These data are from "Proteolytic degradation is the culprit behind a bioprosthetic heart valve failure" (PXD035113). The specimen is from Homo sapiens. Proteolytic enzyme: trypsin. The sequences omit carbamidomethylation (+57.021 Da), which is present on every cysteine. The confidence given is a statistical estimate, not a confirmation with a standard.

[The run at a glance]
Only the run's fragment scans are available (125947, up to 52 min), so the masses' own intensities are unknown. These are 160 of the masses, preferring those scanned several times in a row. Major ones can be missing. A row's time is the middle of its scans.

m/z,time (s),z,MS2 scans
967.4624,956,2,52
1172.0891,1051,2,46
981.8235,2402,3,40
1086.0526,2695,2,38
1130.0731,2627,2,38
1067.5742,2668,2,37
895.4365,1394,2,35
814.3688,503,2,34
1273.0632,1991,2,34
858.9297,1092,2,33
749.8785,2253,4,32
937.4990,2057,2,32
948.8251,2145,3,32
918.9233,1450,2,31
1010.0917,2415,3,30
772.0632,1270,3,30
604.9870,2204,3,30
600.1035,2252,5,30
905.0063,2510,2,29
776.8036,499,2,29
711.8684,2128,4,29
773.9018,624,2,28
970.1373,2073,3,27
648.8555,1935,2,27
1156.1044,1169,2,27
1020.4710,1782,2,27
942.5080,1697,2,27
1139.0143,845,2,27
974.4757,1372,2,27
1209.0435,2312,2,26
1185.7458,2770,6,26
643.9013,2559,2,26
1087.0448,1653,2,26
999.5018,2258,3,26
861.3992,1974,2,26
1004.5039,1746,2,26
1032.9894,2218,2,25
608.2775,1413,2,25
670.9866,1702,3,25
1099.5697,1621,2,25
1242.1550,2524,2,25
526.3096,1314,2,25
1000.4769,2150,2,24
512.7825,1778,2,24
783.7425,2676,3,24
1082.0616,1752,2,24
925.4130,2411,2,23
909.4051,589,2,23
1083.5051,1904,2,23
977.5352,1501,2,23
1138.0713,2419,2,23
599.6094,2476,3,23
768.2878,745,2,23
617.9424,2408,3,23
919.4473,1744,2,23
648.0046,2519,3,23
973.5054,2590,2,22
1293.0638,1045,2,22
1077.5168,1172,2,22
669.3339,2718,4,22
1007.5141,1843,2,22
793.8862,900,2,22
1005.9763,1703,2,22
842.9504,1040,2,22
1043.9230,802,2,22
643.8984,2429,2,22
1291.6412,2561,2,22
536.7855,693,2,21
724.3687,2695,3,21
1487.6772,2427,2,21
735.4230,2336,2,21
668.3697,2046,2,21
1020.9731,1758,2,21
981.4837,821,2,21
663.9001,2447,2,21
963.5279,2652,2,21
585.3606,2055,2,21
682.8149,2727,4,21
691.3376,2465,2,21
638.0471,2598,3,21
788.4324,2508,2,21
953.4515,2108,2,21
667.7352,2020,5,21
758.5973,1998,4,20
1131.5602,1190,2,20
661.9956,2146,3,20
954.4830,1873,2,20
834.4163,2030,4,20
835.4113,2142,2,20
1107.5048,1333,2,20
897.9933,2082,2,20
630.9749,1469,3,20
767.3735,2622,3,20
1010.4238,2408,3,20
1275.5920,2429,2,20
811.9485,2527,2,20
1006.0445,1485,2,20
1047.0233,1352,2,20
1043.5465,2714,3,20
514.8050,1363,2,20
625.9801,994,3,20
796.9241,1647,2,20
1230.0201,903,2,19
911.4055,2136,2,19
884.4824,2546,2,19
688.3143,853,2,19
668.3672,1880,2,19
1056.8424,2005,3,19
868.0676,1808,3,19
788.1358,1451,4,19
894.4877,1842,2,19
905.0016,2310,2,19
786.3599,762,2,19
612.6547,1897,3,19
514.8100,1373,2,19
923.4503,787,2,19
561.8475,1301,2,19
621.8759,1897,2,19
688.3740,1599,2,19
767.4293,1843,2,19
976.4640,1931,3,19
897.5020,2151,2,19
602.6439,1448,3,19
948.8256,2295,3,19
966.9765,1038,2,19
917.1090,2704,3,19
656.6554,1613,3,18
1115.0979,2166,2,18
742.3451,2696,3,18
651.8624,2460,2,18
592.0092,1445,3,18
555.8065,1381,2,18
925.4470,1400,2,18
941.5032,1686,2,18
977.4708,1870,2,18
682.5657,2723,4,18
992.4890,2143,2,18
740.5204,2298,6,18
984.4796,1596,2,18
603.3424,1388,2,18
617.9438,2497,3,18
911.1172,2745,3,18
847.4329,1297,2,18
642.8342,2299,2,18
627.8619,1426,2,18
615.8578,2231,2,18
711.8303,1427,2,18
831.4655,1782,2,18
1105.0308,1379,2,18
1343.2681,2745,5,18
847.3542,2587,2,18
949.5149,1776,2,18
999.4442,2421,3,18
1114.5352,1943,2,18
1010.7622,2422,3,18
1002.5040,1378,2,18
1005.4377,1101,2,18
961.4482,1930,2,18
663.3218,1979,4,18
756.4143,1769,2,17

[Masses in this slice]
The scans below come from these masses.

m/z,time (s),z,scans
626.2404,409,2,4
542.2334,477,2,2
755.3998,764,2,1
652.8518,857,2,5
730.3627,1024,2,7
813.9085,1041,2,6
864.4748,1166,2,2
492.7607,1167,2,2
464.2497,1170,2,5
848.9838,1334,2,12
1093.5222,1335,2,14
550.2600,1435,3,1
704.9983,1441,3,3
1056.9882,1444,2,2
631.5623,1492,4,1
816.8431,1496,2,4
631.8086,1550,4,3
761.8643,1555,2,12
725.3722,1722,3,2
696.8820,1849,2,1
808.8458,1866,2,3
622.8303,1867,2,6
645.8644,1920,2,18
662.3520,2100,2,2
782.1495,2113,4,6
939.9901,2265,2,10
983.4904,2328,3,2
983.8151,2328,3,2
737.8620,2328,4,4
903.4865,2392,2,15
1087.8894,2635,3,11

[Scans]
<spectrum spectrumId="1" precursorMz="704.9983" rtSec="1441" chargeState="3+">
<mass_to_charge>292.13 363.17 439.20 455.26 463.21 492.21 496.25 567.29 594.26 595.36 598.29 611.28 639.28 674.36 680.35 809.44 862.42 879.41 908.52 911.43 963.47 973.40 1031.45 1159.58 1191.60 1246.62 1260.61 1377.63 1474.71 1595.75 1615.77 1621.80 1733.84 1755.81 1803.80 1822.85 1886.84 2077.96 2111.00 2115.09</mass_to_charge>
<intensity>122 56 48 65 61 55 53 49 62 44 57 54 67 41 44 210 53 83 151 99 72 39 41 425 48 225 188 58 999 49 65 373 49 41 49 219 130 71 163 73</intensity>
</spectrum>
Peak assignments:
292.13 → b2
363.17 → b3
492.21 → b4
496.25 → y4
567.29 → y5
611.28 → a5
639.28 → b5
862.42 → y8
879.41 → b17-H2O^2+
911.43 → y17^2+
963.47 → y9
1159.58 → y11
1246.62 → y12
1377.63 → y13
1474.71 → y14
1621.80 → y15
ID: YQAEFPMSPVTSAHAGTYR [0.99]

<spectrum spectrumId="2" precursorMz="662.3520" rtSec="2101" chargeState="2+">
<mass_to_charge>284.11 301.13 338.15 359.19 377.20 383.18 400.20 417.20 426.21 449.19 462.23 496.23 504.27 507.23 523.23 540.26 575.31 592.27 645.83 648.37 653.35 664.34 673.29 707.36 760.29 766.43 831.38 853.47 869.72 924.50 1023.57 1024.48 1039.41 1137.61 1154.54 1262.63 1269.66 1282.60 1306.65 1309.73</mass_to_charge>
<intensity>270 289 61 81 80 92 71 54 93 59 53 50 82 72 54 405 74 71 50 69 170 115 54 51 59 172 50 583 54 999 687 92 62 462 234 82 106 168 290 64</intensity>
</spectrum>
Peak assignments:
284.11 → b2-NH3
301.13 → b2
359.19 → y3-H2O
377.20 → y3
400.20 → b3
523.23 → y4-NH3
540.26 → y4
653.35 → y5
766.43 → y6
853.47 → y7
924.50 → y8
1023.57 → y9
1137.61 → y10
ID: WNVASLIYETK [0.99]

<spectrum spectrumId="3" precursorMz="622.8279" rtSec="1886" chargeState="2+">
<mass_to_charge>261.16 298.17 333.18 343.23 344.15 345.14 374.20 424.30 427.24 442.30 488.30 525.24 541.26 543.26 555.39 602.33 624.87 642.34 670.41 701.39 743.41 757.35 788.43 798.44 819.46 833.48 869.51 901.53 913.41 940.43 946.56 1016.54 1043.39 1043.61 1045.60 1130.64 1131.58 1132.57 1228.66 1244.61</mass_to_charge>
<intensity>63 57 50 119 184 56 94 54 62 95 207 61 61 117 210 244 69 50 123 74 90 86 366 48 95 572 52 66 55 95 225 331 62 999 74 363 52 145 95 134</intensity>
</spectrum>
Peak assignments:
344.15 → b3
488.30 → y4
543.26 → int(WNLE)
757.35 → b6
788.43 → y6
901.53 → y7
1016.54 → y8
1131.58 → y9
ID: IDDIWNLEVK [0.99]

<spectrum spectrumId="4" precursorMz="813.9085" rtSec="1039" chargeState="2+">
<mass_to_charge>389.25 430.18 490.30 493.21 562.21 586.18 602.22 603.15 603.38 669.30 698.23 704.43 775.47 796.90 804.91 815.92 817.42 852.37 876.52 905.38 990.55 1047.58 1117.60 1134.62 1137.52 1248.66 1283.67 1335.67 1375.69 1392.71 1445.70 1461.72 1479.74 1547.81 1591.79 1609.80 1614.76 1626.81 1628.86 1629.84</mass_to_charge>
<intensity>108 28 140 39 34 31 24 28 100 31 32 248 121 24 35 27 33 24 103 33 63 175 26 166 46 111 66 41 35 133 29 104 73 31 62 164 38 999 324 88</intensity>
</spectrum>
Peak assignments:
389.25 → y3
490.30 → y4
493.21 → b5
603.38 → y5
704.43 → y6
775.47 → y7
804.91 → precursor-H2O^2+
876.52 → y8
905.38 → b10-H2O
990.55 → y9
1047.58 → y10
1134.62 → y11
1137.52 → b12
1248.66 → y12
1335.67 → y13
1375.69 → y14-NH3
1392.71 → y14
1461.72 → y15-H2O
1479.74 → y15
1626.81 → precursor
ID: FSGSNSGNTATLTISR(+14.02) [0.85]

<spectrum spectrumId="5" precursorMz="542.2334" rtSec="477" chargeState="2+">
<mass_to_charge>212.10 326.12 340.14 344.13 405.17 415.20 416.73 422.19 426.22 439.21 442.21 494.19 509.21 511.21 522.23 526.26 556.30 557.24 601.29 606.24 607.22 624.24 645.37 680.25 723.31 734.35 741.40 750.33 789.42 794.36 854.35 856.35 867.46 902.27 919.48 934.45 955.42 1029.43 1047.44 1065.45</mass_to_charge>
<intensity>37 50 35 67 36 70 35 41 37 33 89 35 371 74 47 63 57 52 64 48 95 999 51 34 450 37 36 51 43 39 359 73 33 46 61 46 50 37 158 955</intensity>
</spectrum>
Peak assignments:
212.10 → b2-H2O
344.13 → b3-NH3
422.19 → y3
442.21 → b4-H2O
509.21 → y4
557.24 → b5-H2O
606.24 → y5-H2O
607.22 → y5-NH3
624.24 → y5
723.31 → y6
854.35 → y7
ID: QTMVDSSCR [0.99]

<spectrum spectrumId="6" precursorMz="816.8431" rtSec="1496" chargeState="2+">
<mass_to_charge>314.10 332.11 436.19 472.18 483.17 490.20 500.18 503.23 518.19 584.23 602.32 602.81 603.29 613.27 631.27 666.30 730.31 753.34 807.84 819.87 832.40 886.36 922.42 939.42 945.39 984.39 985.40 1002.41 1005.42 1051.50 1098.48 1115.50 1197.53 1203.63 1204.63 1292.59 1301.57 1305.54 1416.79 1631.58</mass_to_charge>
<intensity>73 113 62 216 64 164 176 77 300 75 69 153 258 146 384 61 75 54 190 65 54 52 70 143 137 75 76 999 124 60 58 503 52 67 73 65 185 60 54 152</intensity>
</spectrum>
Peak assignments:
314.10 → b3-H2O
332.11 → b3
436.19 → y3
490.20 → a4
500.18 → b4-H2O
518.19 → b4
613.27 → b5-H2O
631.27 → b5
666.30 → y5-CH4SO
730.31 → y5
753.34 → y6-CH4SO
807.84 → precursor-H2O^2+
886.36 → b8-NH3
945.39 → y7
984.39 → y8-H2O
985.40 → y8-NH3
1002.41 → y8
1051.50 → y9-CH4SO
1098.48 → y9-NH3
1115.50 → y9
1301.57 → y10
ID: ESDWLGQSM(+15.99)FTCR [0.99]

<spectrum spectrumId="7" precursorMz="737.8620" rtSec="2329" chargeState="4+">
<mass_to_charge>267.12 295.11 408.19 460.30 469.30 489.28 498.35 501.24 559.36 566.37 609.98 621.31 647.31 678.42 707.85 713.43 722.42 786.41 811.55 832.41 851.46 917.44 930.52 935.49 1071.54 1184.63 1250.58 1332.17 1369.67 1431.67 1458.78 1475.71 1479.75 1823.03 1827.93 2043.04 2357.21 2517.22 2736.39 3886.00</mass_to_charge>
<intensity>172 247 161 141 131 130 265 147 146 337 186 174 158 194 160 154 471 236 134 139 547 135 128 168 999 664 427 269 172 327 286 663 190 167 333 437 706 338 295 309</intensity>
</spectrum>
Peak assignments: -
ID: no peptide assigned

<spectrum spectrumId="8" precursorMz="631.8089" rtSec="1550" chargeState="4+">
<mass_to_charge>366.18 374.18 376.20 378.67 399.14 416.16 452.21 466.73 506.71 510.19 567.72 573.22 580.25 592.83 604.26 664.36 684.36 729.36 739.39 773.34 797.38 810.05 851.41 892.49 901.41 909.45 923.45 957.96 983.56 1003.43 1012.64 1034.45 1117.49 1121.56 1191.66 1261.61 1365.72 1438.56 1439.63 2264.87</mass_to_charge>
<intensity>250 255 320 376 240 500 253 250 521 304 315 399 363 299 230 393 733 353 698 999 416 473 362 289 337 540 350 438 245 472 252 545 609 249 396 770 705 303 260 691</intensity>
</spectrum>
Peak assignments: -
ID: unassigned

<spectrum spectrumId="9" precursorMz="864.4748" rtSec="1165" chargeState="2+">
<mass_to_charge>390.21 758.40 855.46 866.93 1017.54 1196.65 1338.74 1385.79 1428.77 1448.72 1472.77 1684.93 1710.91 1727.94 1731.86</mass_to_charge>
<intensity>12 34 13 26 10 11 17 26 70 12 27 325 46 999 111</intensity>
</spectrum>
Peak assignments:
390.21 → y3
758.40 → y14^2+
855.46 → precursor-H2O^2+
1017.54 → y9
1196.65 → b11
1338.74 → b13
1428.77 → y13
1727.94 → precursor
ID: VLSPADKTNVK(+43.01)AAWGK [0.30]

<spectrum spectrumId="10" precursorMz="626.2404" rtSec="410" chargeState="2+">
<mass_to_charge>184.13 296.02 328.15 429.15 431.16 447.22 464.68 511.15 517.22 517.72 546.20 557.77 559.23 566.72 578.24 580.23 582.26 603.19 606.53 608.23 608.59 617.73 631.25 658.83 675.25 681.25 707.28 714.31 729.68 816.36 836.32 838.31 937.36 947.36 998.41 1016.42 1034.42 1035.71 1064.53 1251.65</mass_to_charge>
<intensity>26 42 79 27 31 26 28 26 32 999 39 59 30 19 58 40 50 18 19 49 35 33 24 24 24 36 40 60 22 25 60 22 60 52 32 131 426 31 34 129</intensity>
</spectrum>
Peak assignments:
328.15 → int(PTE)
517.72 → y9^2+
578.24 → y5
617.73 → precursor-NH3^2+
707.28 → y6
836.32 → y7
937.36 → y8
1016.42 → y9-H2O
1034.42 → y9
ID: GCPTEEGCGER [0.99]

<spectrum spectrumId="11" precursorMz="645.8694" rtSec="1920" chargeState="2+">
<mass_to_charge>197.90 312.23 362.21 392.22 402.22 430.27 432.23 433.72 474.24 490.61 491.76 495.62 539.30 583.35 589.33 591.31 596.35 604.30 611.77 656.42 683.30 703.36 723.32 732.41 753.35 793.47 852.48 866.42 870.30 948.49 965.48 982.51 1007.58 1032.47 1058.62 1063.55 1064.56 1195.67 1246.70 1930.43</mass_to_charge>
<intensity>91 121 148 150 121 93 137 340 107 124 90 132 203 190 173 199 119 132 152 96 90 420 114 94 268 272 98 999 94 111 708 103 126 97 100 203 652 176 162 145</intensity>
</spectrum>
Peak assignments:
312.23 → int(LVV)
433.72 → y8^2+
474.24 → y9-H2O^2+
589.33 → y11^2+
753.35 → y7
793.47 → b8-H2O
866.42 → y8
948.49 → y9-NH3
965.48 → y9
1064.56 → y10
ID: ILVVITDGEKFG [0.80]

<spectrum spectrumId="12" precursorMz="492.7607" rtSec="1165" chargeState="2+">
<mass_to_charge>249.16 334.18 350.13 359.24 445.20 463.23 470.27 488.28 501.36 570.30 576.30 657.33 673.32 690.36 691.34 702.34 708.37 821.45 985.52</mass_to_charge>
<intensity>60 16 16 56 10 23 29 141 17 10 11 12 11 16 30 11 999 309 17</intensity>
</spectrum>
Peak assignments: -
ID: no reliable match

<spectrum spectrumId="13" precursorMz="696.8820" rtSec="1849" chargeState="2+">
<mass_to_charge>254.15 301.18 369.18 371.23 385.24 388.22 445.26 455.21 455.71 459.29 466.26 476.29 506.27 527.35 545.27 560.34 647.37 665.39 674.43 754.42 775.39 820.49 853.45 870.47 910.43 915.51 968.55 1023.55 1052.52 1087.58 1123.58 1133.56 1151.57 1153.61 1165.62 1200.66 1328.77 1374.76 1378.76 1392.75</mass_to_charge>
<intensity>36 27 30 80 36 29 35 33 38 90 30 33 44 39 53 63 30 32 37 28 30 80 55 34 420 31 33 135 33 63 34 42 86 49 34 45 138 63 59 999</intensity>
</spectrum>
Peak assignments:
369.18 → b3
371.23 → y3-NH3
459.29 → y4
560.34 → y5
820.49 → y7
1133.56 → b10
1153.61 → y10
1392.75 → precursor
ID: Q(-17.03)KEGFFLTAQLK [0.40]

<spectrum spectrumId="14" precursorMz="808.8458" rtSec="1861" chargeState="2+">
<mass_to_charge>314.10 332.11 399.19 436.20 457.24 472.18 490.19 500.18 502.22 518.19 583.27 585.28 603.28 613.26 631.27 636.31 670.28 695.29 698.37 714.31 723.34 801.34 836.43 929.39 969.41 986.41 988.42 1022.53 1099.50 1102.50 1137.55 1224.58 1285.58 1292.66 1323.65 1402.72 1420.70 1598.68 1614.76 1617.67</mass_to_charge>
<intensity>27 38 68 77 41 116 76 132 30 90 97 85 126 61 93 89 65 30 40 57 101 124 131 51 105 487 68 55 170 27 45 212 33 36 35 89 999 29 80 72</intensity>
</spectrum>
Compared with scan 6, this peptide measures about 15.99 Da lighter. Recurring here: that scan's b3, b4, b5 and y3. Moved by the same mass: that scan's y5 to 714.31, y7 to 929.39, y8 to 986.41, y9 to 1099.50, y10 to 1285.58.
Peak assignments:
314.10 → b3-H2O
332.11 → b3
436.20 → y3
490.19 → a4
500.18 → b4-H2O
518.19 → b4
583.27 → y4
603.28 → a5
613.26 → b5-H2O
631.27 → b5
670.28 → b6-H2O
714.31 → y5
801.34 → y6
929.39 → y7
986.41 → y8
1099.50 → y9
1285.58 → y10
ID: ESDWLGQSMFTCR [0.99]

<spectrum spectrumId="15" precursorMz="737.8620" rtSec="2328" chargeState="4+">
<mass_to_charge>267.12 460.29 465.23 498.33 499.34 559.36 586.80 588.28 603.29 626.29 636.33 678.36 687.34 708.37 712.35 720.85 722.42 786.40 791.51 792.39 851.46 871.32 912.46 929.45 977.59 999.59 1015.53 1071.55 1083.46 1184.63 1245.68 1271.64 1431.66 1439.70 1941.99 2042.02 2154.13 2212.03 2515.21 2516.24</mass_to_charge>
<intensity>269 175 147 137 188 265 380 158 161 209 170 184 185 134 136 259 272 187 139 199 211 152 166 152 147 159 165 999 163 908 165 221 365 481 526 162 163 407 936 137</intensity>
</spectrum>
Peak assignments:
465.23 → y8^2+
636.33 → y12^2+
792.39 → y7
929.45 → y8
1071.55 → y10
1271.64 → y12
2042.02 → y18
2516.24 → y23
ID: VDAFCGGSIVN(+0.98)EKWIVTAAHCVETGVK [0.35]; alternatively VDAFCGGSIVNEKWIVTAAHCVETGVK picked at isotope +1 [0.05]
The 1 Da shift has two readings: isotope or deamidation.

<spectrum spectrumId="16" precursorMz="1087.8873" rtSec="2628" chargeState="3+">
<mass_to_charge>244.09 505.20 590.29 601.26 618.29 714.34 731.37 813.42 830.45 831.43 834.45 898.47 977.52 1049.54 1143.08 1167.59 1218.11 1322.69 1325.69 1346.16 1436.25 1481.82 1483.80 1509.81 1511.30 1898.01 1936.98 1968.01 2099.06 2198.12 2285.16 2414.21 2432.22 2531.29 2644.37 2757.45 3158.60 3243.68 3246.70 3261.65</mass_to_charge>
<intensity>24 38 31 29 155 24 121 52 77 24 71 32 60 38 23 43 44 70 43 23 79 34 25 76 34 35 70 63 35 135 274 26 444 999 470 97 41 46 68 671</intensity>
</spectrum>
Peak assignments:
244.09 → b2
505.20 → b4
590.29 → a5
601.26 → b5-NH3
618.29 → b5
714.34 → b6-NH3
731.37 → b6
813.42 → b7-NH3
830.45 → b7
834.45 → y15^2+
898.47 → y16^2+
977.52 → b8
1143.08 → y21^2+
1322.69 → y24^2+
1325.69 → y13
1436.25 → y26^2+
1481.82 → y14
1509.81 → y27^2+
1936.98 → b16
1968.01 → y18
2198.12 → y20
2285.16 → y21
2414.21 → y22-H2O
2432.22 → y22
2531.29 → y23
2644.37 → y24
2757.45 → y25
3261.65 → precursor
ID: DQFNLIVFSTEATQWRPSLVPASAENVNK [0.90]

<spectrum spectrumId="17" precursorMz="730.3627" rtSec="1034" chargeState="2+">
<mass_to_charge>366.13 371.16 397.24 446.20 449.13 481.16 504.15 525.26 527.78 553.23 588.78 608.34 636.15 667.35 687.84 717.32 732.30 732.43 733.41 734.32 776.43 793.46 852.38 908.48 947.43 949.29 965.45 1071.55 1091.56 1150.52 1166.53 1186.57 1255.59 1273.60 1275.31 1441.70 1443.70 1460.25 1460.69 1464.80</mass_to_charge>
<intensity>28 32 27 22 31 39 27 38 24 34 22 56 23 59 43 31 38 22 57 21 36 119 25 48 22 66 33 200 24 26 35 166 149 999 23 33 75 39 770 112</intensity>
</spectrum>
Peak assignments:
371.16 → b4-H2O
481.16 → int(SDYD)
608.34 → y5
776.43 → y7-NH3
793.46 → y7
852.38 → b8
908.48 → y8
947.43 → b9-H2O
965.45 → b9
1071.55 → y9
1166.53 → b11
1186.57 → y10
1255.59 → y11-H2O
1273.60 → y11
ID: SVSDYDGKLSNFK [0.90]

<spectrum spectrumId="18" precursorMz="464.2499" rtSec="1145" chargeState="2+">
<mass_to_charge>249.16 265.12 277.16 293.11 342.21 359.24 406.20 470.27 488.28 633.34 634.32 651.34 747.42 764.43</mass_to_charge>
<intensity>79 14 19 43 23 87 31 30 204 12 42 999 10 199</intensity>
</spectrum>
Peak assignments:
249.16 → a2
265.12 → int(YE-CO)
277.16 → b2
293.11 → int(YE)
342.21 → y3-NH3
359.24 → y3
406.20 → int(LYE)
470.27 → y4-H2O
488.28 → y4
633.34 → y5-H2O
634.32 → y5-NH3
651.34 → y5
764.43 → y6
ID: YLYEIAR [0.99]

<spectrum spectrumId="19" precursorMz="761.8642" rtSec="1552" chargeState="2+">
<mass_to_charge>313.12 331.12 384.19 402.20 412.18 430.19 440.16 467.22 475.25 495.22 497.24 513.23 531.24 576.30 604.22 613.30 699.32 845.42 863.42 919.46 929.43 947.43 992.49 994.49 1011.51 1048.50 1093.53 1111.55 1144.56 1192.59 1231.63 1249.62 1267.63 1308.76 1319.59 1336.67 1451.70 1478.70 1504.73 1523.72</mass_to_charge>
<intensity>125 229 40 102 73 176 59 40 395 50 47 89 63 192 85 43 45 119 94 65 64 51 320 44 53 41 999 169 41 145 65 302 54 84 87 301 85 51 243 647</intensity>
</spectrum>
Peak assignments:
313.12 → b4-H2O
331.12 → b4
402.20 → a5
412.18 → b5-H2O
430.19 → b5
475.25 → y5
513.23 → b6-H2O
531.24 → b6
576.30 → y6
845.42 → y8
929.43 → b9-H2O
947.43 → b9
992.49 → y9
1093.53 → y10
1192.59 → y11
1231.63 → y12-H2O
1249.62 → y12
1319.59 → b13
1336.67 → y13
ID: DASGVTFT(-18.01)WTPSSGK [0.80]

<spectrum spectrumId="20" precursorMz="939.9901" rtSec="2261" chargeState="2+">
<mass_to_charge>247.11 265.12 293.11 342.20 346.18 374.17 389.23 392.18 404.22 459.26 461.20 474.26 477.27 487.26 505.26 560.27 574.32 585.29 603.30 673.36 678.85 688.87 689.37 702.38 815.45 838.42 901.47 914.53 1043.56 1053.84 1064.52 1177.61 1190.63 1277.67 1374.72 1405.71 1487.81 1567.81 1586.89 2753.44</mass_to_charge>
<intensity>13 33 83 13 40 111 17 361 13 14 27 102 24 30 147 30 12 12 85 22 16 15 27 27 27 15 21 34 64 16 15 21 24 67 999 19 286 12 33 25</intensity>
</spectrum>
Peak assignments:
265.12 → a2
293.11 → b2
342.20 → int(EVI)
374.17 → b3-H2O
392.18 → b3
461.20 → int(PSFE)
474.26 → y4
477.27 → a4
487.26 → b4-H2O
505.26 → b4
560.27 → int(PSFEV)
585.29 → y5-H2O
603.30 → y5
673.36 → int(PSFEVI)
678.85 → y12-H2O^2+
815.45 → y7
914.53 → y8
1043.56 → y9
1064.52 → b9
1177.61 → b10
1190.63 → y10
1277.67 → y11
1374.72 → y12
1405.71 → b12
1487.81 → y13
1586.89 → y14
ID: EYVLPSFEVIVEPTEK [0.99]

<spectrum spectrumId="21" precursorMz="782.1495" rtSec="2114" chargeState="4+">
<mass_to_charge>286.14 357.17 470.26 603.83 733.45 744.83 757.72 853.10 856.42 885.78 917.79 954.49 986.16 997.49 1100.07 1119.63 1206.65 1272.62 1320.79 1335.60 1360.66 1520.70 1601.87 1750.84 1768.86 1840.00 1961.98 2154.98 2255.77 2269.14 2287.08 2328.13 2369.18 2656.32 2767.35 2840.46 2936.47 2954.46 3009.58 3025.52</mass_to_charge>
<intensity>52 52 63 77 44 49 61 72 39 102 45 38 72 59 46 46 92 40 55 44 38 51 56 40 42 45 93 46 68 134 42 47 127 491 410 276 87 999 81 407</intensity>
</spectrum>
Peak assignments: -
ID: unknown

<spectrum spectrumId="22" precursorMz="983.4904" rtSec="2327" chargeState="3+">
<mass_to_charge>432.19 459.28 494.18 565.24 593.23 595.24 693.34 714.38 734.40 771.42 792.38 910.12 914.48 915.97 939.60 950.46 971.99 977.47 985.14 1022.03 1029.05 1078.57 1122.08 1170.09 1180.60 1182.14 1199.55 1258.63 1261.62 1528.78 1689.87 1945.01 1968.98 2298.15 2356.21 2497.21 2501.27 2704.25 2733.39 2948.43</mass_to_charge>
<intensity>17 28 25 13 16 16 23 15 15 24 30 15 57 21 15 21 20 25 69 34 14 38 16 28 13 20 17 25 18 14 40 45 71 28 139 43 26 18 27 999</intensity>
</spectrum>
Peak assignments:
565.24 → a5
593.23 → b5
792.38 → y7
977.47 → precursor-NH3^3+
1199.55 → b22-NH3^2+
2298.15 → y21
2497.21 → y23-H2O
ID: VDAFCGGSIVNEKWIVTAAHCVETGVK picked at isotope +1 [0.60]

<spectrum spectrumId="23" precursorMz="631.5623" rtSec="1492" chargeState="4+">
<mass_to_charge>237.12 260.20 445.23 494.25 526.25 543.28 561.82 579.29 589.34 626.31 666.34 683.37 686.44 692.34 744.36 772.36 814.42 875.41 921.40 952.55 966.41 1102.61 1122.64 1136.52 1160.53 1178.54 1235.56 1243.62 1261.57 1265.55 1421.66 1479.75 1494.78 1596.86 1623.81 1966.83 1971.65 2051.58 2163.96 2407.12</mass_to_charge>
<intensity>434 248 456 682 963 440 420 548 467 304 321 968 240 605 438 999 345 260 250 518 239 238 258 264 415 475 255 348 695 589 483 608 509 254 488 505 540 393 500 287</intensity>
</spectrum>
Peak assignments:
260.20 → y2
561.82 → y10^2+
683.37 → y13^2+
686.44 → y6
744.36 → a7
772.36 → b7
952.55 → y8
1122.64 → y10
1494.78 → y14
1623.81 → y15
2407.12 → y22-NH3
ID: VGDRNTEQEEGGEAVHEVEVVIK [0.90]

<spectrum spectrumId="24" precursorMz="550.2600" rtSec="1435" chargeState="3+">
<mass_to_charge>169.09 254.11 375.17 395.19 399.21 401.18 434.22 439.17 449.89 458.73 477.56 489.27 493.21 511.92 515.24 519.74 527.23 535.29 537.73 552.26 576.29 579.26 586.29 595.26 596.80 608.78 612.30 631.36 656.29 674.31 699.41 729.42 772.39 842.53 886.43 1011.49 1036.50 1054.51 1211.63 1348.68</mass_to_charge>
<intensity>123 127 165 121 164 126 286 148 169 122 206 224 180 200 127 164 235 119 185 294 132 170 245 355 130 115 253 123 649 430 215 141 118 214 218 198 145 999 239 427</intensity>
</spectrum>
Peak assignments:
434.22 → y4
439.17 → b3
449.89 → y14^3+
511.92 → y15^3+
576.29 → y6
596.80 → y13-H2O^2+
656.29 → y7-NH3
674.31 → b6-H2O
1036.50 → y11-H2O
1054.51 → y11
ID: DWHGVPGQVD(-18.01)AAMAGR [0.35]

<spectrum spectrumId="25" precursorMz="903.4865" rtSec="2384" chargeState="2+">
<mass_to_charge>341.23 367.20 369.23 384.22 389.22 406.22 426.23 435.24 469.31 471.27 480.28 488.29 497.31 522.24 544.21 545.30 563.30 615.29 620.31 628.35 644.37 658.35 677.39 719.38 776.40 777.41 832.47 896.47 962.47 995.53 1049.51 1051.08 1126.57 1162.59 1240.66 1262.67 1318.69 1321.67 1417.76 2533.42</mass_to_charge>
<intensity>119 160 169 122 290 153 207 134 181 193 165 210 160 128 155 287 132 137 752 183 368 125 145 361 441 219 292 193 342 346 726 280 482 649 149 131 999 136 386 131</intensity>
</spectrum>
Peak assignments:
384.22 → int(QVGV)
389.22 → b3
406.22 → y3
471.27 → b4-NH3
488.29 → b4
545.30 → b5
620.31 → y5
644.37 → b6
719.38 → y6
776.40 → y7
962.47 → y8
1049.51 → y9
1162.59 → y10
1318.69 → y12
1417.76 → y13
ID: FIQVGVISWGVVDVCK [0.99]

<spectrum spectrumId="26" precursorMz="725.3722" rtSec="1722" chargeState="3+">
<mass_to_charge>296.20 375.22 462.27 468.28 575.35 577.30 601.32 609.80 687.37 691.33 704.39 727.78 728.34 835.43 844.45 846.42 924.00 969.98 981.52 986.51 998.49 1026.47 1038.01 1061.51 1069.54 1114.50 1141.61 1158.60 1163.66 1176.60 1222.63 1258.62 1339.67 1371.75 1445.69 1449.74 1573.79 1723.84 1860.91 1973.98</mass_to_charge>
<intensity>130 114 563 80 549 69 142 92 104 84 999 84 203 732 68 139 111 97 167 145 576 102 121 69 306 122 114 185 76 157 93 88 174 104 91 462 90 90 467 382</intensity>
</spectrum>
Peak assignments:
296.20 → b3-H2O
462.27 → y4
468.28 → b5-H2O
575.35 → y5
601.32 → b6
687.37 → y6-NH3
704.39 → y6
835.43 → y7
986.51 → b10-H2O
998.49 → y8
1038.01 → y19^2+
1069.54 → y9
1158.60 → b12-H2O
1176.60 → b12
1339.67 → b13
1445.69 → y13
1573.79 → y14
1860.91 → y17
1973.98 → y18
ID: VTITADKSTSTAYMELSSLR [0.99]

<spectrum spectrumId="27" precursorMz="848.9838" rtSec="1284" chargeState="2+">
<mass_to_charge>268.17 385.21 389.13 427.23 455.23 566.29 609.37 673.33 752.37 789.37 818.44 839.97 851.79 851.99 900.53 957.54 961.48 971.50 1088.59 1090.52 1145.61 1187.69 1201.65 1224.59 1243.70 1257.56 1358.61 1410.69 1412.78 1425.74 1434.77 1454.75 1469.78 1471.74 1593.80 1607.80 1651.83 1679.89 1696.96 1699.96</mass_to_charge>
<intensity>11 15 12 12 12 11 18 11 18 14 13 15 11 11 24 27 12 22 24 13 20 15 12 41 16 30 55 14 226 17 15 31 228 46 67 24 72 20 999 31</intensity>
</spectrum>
Peak assignments: -
ID: no reliable match

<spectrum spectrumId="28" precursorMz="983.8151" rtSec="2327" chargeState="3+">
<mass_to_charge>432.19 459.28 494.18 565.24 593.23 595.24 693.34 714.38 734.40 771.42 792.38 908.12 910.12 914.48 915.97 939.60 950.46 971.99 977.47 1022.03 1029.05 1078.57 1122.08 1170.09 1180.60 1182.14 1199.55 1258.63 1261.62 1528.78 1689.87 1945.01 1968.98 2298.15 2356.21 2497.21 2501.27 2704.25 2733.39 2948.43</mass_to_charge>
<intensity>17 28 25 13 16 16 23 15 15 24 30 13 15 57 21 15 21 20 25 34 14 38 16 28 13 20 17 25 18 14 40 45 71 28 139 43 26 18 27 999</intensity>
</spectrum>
Peak assignments:
593.23 → b5
792.38 → y7
914.48 → y16^2+
950.46 → y26^3+
971.99 → y17^2+
977.47 → precursor-H2O^3+
1170.09 → y22-NH3^2+
1199.55 → b22-H2O^2+
1258.63 → y23^2+
2356.21 → y22
2948.43 → precursor
ID: VDAFCGGSIVN(+0.98)EKWIVTAAHCVETGVK picked at isotope +1 [0.45]; alternatively VDAFCGGSIVNEKWIVTAAHCVETGVK picked at isotope +2 [0.15]
The 1 Da shift has two readings: isotope or deamidation.

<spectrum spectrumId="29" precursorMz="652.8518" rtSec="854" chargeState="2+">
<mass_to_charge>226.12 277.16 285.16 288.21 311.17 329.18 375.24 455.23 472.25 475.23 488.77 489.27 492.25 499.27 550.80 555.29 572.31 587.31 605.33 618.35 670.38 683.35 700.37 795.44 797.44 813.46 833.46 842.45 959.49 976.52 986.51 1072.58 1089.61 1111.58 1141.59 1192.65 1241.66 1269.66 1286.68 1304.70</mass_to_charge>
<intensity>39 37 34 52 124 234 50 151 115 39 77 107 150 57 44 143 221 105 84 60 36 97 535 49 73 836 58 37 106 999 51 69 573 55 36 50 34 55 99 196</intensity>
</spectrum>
Peak assignments:
277.16 → int(LY)
288.21 → y2
311.17 → b3-H2O
329.18 → b3
375.24 → y3
472.25 → y4-NH3
475.23 → b4-NH3
488.77 → y8^2+
489.27 → y4
492.25 → b4
555.29 → y5-NH3
572.31 → y5
587.31 → b5-H2O
605.33 → b5
683.35 → y6-NH3
700.37 → y6
795.44 → y7-H2O
813.46 → y7
959.49 → y8-NH3
976.52 → y8
1072.58 → y9-NH3
1089.61 → y9
1304.70 → precursor
ID: NTLYLQT(-18.01)NSLR [0.90]

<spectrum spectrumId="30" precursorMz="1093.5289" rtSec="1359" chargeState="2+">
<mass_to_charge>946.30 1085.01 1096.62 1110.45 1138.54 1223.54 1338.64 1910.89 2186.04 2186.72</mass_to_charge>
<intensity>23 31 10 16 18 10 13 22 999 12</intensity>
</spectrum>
Peak assignments:
1085.01 → precursor-NH3^2+
1138.54 → y10
1338.64 → y12
2186.04 → precursor
ID: LYHSEAFTVNFGDTEEAKK [0.60]

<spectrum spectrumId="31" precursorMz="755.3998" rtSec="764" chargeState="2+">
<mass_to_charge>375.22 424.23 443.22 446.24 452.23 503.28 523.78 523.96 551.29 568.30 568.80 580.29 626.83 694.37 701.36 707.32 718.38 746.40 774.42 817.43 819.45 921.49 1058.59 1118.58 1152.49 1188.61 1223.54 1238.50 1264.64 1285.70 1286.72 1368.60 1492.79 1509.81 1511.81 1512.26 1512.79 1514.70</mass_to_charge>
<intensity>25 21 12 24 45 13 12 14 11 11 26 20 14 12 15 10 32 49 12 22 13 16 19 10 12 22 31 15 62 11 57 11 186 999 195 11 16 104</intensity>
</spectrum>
Peak assignments:
375.22 → y3
424.23 → a4
452.23 → b4
503.28 → y5
523.78 → b10-H2O^2+
568.30 → b11^2+
580.29 → b5
701.36 → y7-NH3
718.38 → y7
746.40 → precursor-H2O^2+
774.42 → b7-H2O
817.43 → y8
1058.59 → y10
1264.64 → b12
1285.70 → y12
1509.81 → precursor
ID: HSQVQLVQSGAEVK [0.90]

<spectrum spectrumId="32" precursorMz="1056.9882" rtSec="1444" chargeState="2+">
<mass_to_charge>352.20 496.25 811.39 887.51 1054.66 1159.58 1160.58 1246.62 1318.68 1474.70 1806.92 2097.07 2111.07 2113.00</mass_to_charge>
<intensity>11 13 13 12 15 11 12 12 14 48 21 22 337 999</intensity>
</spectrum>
The same neutral mass as scan 1, at another charge and at about the same time. The peaks in common include that scan's y4, y11, y12 and y14.
Peak assignments:
496.25 → y4
811.39 → y15^2+
1159.58 → y11
1160.58 → y11 13C
1246.62 → y12
1474.70 → y14
ID: YQAEFPMSPVTSAHAGTYR [0.90]

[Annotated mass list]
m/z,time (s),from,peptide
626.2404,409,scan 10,GCPTEEGCGER
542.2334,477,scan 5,QTMVDSSCR
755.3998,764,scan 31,HSQVQLVQSGAEVK
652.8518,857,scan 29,NTLYLQT(-18.01)NSLR
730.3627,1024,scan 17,SVSDYDGKLSNFK
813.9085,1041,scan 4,FSGSNSGNTATLTISR(+14.02)
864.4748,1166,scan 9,VLSPADKTNVK(+43.01)AAWGK (only a guess)
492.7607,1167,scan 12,unlabelled
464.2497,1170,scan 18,YLYEIAR
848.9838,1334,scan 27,unlabelled
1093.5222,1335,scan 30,LYHSEAFTVNFGDTEEAKK (uncertain)
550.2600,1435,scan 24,DWHGVPGQVD(-18.01)AAMAGR (only a guess)
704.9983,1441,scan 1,YQAEFPMSPVTSAHAGTYR
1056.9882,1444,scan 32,YQAEFPMSPVTSAHAGTYR
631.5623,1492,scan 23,VGDRNTEQEEGGEAVHEVEVVIK
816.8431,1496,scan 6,ESDWLGQSM(+15.99)FTCR
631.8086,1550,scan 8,unlabelled
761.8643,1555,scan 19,DASGVTFT(-18.01)WTPSSGK (uncertain)
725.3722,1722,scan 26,VTITADKSTSTAYMELSSLR
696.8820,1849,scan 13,Q(-17.03)KEGFFLTAQLK (only a guess)
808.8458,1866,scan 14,ESDWLGQSMFTCR
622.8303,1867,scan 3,IDDIWNLEVK
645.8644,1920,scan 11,ILVVITDGEKFG (uncertain)
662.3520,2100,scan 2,WNVASLIYETK
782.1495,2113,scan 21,unlabelled
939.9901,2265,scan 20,EYVLPSFEVIVEPTEK
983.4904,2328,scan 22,VDAFCGGSIVNEKWIVTAAHCVETGVK picked at isotope +1 (uncertain)
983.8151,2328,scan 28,VDAFCGGSIVN(+0.98)EKWIVTAAHCVETGVK picked at isotope +1 (only a guess)
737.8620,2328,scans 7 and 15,VDAFCGGSIVN(+0.98)EKWIVTAAHCVETGVK (only a guess)
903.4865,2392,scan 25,FIQVGVISWGVVDVCK
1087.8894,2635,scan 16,DQFNLIVFSTEATQWRPSLVPASAENVNK